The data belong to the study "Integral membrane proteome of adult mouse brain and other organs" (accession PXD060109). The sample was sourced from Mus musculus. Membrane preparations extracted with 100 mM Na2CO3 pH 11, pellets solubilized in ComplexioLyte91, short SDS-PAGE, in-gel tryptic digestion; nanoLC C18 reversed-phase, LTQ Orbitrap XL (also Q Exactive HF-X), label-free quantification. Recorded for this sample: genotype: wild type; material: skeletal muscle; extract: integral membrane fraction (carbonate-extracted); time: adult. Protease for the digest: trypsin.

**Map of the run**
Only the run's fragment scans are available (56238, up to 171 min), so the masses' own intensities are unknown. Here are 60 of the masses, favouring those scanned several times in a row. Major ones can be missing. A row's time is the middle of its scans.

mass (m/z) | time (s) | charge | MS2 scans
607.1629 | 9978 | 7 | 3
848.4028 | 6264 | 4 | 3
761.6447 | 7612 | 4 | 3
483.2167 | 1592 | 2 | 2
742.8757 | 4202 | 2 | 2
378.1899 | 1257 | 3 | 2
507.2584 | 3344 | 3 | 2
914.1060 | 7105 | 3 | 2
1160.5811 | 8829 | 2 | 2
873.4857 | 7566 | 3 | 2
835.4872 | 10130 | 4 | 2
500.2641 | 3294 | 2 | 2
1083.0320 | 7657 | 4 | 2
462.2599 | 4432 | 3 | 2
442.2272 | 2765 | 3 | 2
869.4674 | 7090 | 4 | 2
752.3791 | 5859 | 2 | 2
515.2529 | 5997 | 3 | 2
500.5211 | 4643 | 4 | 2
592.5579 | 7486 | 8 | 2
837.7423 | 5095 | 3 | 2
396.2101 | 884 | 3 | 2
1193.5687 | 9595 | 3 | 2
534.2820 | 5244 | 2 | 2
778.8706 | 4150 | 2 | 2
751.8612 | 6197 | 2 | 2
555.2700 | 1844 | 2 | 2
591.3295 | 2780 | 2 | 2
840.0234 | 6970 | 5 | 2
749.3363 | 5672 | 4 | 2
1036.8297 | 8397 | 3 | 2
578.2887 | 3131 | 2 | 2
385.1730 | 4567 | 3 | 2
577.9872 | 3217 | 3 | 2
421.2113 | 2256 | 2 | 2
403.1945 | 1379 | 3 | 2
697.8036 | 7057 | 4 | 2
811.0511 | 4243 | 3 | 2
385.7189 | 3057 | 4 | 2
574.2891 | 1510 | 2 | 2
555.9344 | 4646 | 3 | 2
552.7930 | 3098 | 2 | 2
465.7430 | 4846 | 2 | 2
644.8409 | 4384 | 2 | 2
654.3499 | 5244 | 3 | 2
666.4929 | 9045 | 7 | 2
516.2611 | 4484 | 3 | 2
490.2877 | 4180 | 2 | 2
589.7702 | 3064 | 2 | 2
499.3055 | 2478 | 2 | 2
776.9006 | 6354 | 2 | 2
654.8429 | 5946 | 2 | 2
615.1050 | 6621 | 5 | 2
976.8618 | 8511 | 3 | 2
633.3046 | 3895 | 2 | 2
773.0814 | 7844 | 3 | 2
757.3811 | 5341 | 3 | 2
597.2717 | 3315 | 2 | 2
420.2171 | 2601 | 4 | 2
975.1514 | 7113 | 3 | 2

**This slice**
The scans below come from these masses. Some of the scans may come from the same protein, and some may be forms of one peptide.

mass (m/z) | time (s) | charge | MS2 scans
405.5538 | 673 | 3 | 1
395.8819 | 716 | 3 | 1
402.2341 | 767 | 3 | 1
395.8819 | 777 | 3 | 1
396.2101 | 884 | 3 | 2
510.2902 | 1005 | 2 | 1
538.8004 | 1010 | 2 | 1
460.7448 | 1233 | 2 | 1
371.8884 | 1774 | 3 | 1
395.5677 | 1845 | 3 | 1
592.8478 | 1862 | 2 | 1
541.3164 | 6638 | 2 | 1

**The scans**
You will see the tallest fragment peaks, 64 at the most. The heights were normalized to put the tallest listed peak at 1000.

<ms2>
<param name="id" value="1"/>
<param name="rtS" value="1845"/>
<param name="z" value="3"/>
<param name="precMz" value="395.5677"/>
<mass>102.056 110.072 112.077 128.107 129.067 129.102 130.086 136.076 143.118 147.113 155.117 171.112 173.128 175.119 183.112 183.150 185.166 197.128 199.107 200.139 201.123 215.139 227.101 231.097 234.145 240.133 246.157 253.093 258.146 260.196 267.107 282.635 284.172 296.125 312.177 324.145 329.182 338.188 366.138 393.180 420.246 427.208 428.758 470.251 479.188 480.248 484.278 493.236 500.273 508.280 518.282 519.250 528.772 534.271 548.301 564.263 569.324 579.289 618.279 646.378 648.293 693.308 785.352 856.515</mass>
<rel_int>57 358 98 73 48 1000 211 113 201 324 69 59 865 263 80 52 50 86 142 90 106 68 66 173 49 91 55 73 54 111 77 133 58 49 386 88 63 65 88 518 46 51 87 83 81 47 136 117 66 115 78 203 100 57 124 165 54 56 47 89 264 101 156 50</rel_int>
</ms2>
Peptide call: AKEPIKEELK
Certainty: high
Peak assignments: immonium E = 102.056 | y1-H2O = 129.102 | y1-NH3 = 130.086 | y1 = 147.113 | b2-NH3 = 183.112 | b2 = 200.139 | y2 = 260.196 | b3 = 329.182 | y7-NH3^2 = 420.246 | y7^2 = 428.758 | y8-H2O^2 = 484.278 | y4-H2O = 500.273 | y4 = 518.282 | y5 = 646.378 | y7 = 856.515

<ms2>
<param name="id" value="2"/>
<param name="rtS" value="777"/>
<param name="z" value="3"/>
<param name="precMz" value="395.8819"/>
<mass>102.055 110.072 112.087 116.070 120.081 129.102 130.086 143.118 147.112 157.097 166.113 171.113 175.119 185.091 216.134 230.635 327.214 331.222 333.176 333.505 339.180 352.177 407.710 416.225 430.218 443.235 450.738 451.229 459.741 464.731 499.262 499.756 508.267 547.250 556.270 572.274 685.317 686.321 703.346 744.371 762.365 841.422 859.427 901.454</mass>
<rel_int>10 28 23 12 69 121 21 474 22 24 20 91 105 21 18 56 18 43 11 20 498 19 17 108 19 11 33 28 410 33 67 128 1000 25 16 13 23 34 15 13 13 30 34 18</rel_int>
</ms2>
Peptide call: AVPSKNEERR
Certainty: high
Peak assignments: immonium E = 102.055 | immonium R-NH3 = 112.087 | a2 = 143.118 | internal PS-CO = 157.097 | y2^2 = 166.113 | b2 = 171.113 | y1 = 175.119 | internal PS = 185.091 | internal SK = 216.134 | y3^2 = 230.635 | y2 = 331.222 | y8^3 = 339.180 | y5^2 = 352.177 | y6-NH3^2 = 407.710 | y6^2 = 416.225 | y3-NH3 = 443.235 | y7-H2O^2 = 450.738 | y7-NH3^2 = 451.229 | y7^2 = 459.741 | y8-H2O^2 = 499.262 | y8-NH3^2 = 499.756 | y8^2 = 508.267 | internal PSKNE = 556.270 | y4-NH3 = 572.274 | internal PSKNEE = 685.317 | y5-NH3 = 686.321 | y5 = 703.346 | y7-NH3 = 901.454

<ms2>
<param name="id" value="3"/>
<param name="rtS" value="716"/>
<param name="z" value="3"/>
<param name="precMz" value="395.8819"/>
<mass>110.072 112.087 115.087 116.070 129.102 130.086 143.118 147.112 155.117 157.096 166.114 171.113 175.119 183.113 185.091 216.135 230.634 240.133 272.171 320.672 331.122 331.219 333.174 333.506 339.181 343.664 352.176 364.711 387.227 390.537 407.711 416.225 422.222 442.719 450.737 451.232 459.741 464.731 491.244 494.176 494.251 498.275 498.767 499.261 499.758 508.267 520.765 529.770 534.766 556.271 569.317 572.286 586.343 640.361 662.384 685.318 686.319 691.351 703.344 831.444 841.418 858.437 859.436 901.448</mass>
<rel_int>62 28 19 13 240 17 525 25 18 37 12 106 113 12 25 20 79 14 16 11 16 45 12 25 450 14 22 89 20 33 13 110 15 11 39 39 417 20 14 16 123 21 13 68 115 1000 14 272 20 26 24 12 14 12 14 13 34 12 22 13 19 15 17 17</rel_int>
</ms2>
Same precursor as scan 2. Recurring here: scan 2's y2^2, y3^2, y5, y5^2, y6^2, y7^2, y8^2 and y8^3.
Peptide call: AVPSKNEERR
Certainty: high
Peak assignments: immonium R-NH3 = 112.087 | a2 = 143.118 | internal PS-CO = 157.096 | y2^2 = 166.114 | b2 = 171.113 | y1 = 175.119 | internal PS = 185.091 | internal SK = 216.135 | y3^2 = 230.634 | y2 = 331.219 | y8^3 = 339.181 | y5-NH3^2 = 343.664 | y5^2 = 352.176 | y6-NH3^2 = 407.711 | y6^2 = 416.225 | y7-H2O^2 = 450.737 | y7-NH3^2 = 451.232 | y7^2 = 459.741 | y8-H2O^2 = 499.261 | y8-NH3^2 = 499.758 | y8^2 = 508.267 | internal PSKNE = 556.271 | internal PSKNEE = 685.318 | y5-NH3 = 686.319 | y5 = 703.344 | y6 = 831.444 | y7-NH3 = 901.448

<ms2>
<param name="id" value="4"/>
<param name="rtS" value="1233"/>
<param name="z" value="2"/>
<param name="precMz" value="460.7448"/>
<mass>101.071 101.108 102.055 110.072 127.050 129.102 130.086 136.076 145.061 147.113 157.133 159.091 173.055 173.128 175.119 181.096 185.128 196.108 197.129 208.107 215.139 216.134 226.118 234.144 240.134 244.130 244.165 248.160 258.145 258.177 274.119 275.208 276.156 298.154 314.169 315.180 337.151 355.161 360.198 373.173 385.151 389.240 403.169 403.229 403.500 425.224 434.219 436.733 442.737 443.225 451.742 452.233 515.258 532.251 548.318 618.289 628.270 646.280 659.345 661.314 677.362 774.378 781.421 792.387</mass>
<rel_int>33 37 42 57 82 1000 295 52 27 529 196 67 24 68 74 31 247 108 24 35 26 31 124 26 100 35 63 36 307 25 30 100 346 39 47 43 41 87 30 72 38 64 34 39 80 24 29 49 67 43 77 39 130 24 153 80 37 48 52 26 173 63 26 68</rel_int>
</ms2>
Peptide call: [Formyl]-SKESWKK
Certainty: medium
Other contenders: S[Formyl]KESWKK, very low
Localization is not certain.
Peak assignments (best match): immonium K = 101.108 | immonium E = 102.055 | y1-H2O = 129.102 | y1-NH3 = 130.086 | y1 = 147.113 | immonium W = 159.091 | a2 = 216.134 | b2-H2O = 226.118 | b2 = 244.130 | y2 = 275.208 | b3-H2O = 355.161 | b3 = 373.173 | y6^2 = 403.229 | precursor-H2O^2 = 451.742 | precursor-NH3^2 = 452.233 | y4 = 548.318 | a5 = 618.289 | b5-H2O = 628.270 | b5 = 646.280 | y5-H2O = 659.345 | y5 = 677.362 | b6 = 774.378

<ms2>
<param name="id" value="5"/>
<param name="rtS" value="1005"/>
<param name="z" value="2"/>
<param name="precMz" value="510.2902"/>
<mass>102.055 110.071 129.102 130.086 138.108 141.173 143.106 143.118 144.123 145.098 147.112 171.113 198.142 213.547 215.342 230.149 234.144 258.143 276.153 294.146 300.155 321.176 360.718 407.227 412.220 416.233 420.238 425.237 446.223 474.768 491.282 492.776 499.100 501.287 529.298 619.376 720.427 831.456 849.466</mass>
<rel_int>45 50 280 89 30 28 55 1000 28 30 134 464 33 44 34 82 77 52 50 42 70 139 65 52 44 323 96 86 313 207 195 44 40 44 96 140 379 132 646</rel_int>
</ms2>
Peptide call: AVETKAVSSK
Certainty: high
Peak assignments: immonium E = 102.055 | y1-H2O = 129.102 | y1-NH3 = 130.086 | a2 = 143.118 | y1 = 147.112 | b2 = 171.113 | internal TK = 230.149 | y2 = 234.144 | internal AVS = 258.143 | b3 = 300.155 | y3 = 321.176 | y7^2 = 360.718 | y8-H2O^2 = 416.233 | y8^2 = 425.237 | y9^2 = 474.768 | y5 = 491.282 | precursor-H2O^2 = 501.287 | b5 = 529.298 | y6 = 619.376 | y7 = 720.427 | y8-H2O = 831.456 | y8 = 849.466

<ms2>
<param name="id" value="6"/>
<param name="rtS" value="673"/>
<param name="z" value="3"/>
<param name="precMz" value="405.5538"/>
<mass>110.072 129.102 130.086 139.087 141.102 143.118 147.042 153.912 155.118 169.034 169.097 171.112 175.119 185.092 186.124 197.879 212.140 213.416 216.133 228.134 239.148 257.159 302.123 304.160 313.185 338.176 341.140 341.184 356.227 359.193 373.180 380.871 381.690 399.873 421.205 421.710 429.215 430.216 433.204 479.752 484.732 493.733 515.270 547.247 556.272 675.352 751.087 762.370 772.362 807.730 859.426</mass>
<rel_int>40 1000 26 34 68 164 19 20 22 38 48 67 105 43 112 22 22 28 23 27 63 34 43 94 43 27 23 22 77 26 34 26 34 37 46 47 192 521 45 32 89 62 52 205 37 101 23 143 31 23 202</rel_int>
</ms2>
Peptide call: GKAVPSKNEER
Certainty: high
Peak assignments: internal AV-CO = 143.118 | b2-NH3 = 169.097 | internal AV = 171.112 | y1 = 175.119 | internal PS = 185.092 | b2 = 186.124 | internal SK = 216.133 | b3-H2O = 239.148 | b3 = 257.159 | y2 = 304.160 | internal PSK = 313.185 | y5^2 = 338.176 | b4 = 356.227 | y6-NH3^2 = 373.180 | y6^2 = 381.690 | precursor-NH3^3 = 399.873 | y7-H2O^2 = 421.205 | y7-NH3^2 = 421.710 | y7^2 = 430.216 | y3 = 433.204 | y8^2 = 479.752 | y9^2 = 515.270 | y4 = 547.247 | internal PSKNE = 556.272 | y5 = 675.352 | y6 = 762.370 | y7 = 859.426

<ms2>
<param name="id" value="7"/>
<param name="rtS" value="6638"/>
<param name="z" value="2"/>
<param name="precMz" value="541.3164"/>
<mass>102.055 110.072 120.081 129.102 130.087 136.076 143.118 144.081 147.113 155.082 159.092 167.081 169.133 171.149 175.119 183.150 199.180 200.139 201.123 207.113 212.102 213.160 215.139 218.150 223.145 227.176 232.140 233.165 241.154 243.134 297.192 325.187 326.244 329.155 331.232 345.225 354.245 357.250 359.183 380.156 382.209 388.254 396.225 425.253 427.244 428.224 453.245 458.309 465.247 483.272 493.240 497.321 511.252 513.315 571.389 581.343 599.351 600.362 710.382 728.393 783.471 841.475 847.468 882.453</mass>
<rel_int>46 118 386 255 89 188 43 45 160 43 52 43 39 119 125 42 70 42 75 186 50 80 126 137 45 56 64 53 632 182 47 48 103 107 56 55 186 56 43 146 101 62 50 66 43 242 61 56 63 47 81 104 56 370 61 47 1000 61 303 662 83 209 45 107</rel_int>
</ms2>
Peptide call: [Formyl]-VLLEGPGGLAK
Certainty: fairly high
Peak assignments: immonium E = 102.055 | y1-H2O = 129.102 | y1-NH3 = 130.087 | y1 = 147.113 | internal GP = 155.082 | internal LL-CO = 199.180 | y2-H2O = 200.139 | y2-NH3 = 201.123 | internal GPG = 212.102 | a2 = 213.160 | internal LE-CO = 215.139 | y2 = 218.150 | y5^2 = 223.145 | internal LL = 227.176 | b2 = 241.154 | internal LE = 243.134 | internal PGGL = 325.187 | a3 = 326.244 | y3 = 331.232 | y4 = 388.254 | internal PGGLA = 396.225 | y7 = 599.351 | y8-H2O = 710.382 | y8 = 728.393 | y9 = 841.475

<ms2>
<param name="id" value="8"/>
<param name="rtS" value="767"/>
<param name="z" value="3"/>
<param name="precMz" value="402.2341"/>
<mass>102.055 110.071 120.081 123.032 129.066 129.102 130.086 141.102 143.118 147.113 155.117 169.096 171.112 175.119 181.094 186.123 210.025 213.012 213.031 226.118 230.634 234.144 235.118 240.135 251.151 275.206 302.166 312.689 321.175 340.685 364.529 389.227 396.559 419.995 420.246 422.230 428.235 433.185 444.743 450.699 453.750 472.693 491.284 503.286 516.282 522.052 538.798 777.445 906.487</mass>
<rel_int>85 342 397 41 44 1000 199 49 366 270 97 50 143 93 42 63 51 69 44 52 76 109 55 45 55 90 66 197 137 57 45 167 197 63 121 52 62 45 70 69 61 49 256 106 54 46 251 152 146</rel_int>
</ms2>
Against scan 5, the neutral mass is about 185.11 Da heavier. The peaks in common include that scan's y1, y2, y3 and y5.
Peptide call: KAVETK[Carbamidomethyl]AVSSK
Certainty: medium
Peak assignments: immonium E = 102.055 | y1-H2O = 129.102 | y1-NH3 = 130.086 | b3-H2O^2 = 141.102 | y1 = 147.113 | y2 = 234.144 | y3 = 321.175 | y7^2 = 389.227 | precursor-NH3^3 = 396.559 | y4 = 420.246 | y8-H2O^2 = 444.743 | y8^2 = 453.750 | y5 = 491.284 | y9^2 = 503.286 | y10^2 = 538.798 | y7 = 777.445 | y8 = 906.487

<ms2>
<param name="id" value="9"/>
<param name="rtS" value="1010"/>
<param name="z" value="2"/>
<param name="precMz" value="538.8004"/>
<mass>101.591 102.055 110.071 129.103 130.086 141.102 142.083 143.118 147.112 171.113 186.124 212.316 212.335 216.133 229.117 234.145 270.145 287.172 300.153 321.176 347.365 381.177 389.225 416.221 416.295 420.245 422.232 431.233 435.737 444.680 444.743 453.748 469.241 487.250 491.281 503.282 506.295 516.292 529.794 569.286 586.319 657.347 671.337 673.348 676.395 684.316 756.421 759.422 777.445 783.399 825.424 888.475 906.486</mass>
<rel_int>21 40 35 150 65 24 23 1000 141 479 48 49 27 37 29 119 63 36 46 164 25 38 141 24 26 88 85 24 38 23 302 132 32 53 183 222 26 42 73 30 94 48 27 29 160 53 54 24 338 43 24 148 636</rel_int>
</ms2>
Compared with scan 5, this peptide measures about 57.02 Da heavier. Recurring here: that scan's b2, b3, y1, y2, y3 and y5. Moved by the same mass, divided by the ion's charge: that scan's b5 to 586.319, y6 to 676.395, y7 to 777.445, y7^2 to 389.225, y8 to 906.486.
Peptide call: AVETK[Carbamidomethyl]AVSSK
Certainty: fairly high
Peak assignments: immonium E = 102.055 | y1-H2O = 129.103 | y1-NH3 = 130.086 | a2 = 143.118 | y1 = 147.112 | b2 = 171.113 | y2-H2O = 216.133 | internal VE = 229.117 | y2 = 234.145 | internal TK[Carbamidomethyl] = 287.172 | b3 = 300.153 | y3 = 321.176 | y7^2 = 389.225 | y4 = 420.245 | b8^2 = 422.232 | y8-H2O^2 = 444.743 | y8^2 = 453.748 | internal ETK[Carbamidomethyl]A = 487.250 | y5 = 491.281 | y9^2 = 503.282 | precursor-H2O^2 = 529.794 | b5-NH3 = 569.286 | b5 = 586.319 | b6 = 657.347 | y6 = 676.395 | b7 = 756.421 | y7 = 777.445 | y8-H2O = 888.475 | y8 = 906.486

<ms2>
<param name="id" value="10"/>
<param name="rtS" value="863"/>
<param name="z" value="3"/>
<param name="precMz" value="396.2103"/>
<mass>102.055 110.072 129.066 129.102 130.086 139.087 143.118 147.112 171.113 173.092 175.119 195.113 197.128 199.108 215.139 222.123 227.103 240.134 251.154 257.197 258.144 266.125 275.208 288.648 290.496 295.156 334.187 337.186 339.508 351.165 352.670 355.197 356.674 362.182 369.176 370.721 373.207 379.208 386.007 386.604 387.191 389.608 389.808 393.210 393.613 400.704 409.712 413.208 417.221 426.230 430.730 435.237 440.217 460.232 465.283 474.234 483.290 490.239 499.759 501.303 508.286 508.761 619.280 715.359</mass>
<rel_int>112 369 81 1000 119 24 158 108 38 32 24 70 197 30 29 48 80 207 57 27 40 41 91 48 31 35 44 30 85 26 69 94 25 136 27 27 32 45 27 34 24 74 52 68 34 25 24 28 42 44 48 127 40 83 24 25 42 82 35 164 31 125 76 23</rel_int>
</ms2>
Compared with scan 2, the neutral mass is about 0.99 Da heavier. Recurring here: scan 2's b2 and y1. Moved by the same mass, divided by the ion's charge: that scan's y5^2 to 352.670, y7^2 to 460.232, y8^2 to 508.761, y8^3 to 339.508.
Peptide call: AVPSKN[Deamidated]EERR
Certainty: high
Peak assignments: immonium E = 102.055 | a2 = 143.118 | b2 = 171.113 | y1 = 175.119 | y3-NH3^2 = 222.123 | y4^2 = 295.156 | b4-H2O = 337.186 | y8^3 = 339.508 | y5^2 = 352.670 | b4 = 355.197 | y7^2 = 460.232 | b5-H2O = 465.283 | b5 = 483.290 | y8-H2O^2 = 499.759 | y8^2 = 508.761

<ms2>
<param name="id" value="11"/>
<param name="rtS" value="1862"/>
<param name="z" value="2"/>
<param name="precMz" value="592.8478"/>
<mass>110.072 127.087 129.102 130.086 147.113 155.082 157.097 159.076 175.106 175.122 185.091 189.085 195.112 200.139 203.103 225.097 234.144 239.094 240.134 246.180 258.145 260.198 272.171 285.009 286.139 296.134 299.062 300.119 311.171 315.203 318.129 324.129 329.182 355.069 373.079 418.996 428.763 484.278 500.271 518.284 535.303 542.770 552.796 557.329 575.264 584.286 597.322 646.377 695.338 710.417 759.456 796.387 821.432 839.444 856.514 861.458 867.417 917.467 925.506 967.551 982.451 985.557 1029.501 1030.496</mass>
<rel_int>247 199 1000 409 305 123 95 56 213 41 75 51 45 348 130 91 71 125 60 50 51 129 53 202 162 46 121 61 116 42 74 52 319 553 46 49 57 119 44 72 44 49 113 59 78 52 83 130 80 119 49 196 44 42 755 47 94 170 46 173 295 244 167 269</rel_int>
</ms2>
Same neutral mass as scan 1, at another charge and at about the same time. Shared peaks include scan 1's b2, b3, y1, y2, y4, y5, y7 and y7^2.
Peptide call: AKEPIKEELK
Certainty: high
Peak assignments: y1-H2O = 129.102 | y1-NH3 = 130.086 | y1 = 147.113 | b2 = 200.139 | y2 = 260.198 | b3-H2O = 311.171 | b3 = 329.182 | y7^2 = 428.763 | y8-H2O^2 = 484.278 | y4-H2O = 500.271 | y4 = 518.284 | y9^2 = 557.329 | internal PIKEE = 597.322 | y5 = 646.377 | y6 = 759.456 | y7 = 856.514 | b8 = 925.506 | y8-H2O = 967.551 | y8 = 985.557

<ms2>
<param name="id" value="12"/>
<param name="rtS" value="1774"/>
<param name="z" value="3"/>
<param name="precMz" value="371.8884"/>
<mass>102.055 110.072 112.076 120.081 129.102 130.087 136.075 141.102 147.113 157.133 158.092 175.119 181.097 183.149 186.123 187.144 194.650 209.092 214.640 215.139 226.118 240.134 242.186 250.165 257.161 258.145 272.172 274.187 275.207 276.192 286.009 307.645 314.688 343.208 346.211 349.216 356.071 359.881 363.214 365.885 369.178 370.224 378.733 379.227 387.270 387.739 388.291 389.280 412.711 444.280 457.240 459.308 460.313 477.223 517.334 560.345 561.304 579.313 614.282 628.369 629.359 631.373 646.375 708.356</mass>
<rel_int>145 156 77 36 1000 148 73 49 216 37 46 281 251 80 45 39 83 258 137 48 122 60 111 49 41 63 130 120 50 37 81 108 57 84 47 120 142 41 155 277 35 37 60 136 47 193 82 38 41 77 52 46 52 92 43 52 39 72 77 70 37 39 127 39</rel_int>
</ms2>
Peptide call: EPIKEELKK
Certainty: high
Peak assignments: a1 = 102.055 | y1-H2O = 129.102 | y1-NH3 = 130.087 | y1 = 147.113 | y3^2 = 194.650 | b2-H2O = 209.092 | y4-H2O^2 = 250.165 | y2 = 275.207 | y5-H2O^2 = 314.688 | precursor-H2O^3 = 365.885 | y6-H2O^2 = 378.733 | y6-NH3^2 = 379.227 | y6^2 = 387.739 | y3 = 388.291 | y7^2 = 444.280 | y4 = 517.334 | b5-H2O = 579.313 | y5-H2O = 628.369 | y5 = 646.375 | b6-H2O = 708.356

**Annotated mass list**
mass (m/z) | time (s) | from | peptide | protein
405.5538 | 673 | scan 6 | GKAVPSKNEER | Asph
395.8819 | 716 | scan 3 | AVPSKNEERR | Asph
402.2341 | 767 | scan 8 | KAVETK[Carbamidomethyl]AVSSK (uncertain) | Asph, if the peptide is right
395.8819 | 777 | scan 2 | AVPSKNEERR | Asph
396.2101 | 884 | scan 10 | AVPSKN[Deamidated]EERR | Asph
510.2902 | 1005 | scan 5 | AVETKAVSSK | Asph
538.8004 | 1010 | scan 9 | AVETK[Carbamidomethyl]AVSSK | Asph
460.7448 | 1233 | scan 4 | [Formyl]-SKESWKK (site uncertain) | Asph
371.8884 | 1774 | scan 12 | EPIKEELKK | Asph
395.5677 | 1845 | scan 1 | AKEPIKEELK | Asph
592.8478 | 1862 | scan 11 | AKEPIKEELK | Asph
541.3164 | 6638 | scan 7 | [Formyl]-VLLEGPGGLAK | Asph

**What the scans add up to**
- Scans 1, 2, 3, 4, 5, 6, 7, 9, 10, 11 and 12: 7 peptides of Aspartate-beta-hydroxylase (Asph, A2AL78). These scans cover residues 114-124, 131-141, 144-155 and 200-216 of its 245 residues. Scan 8 may belong here too.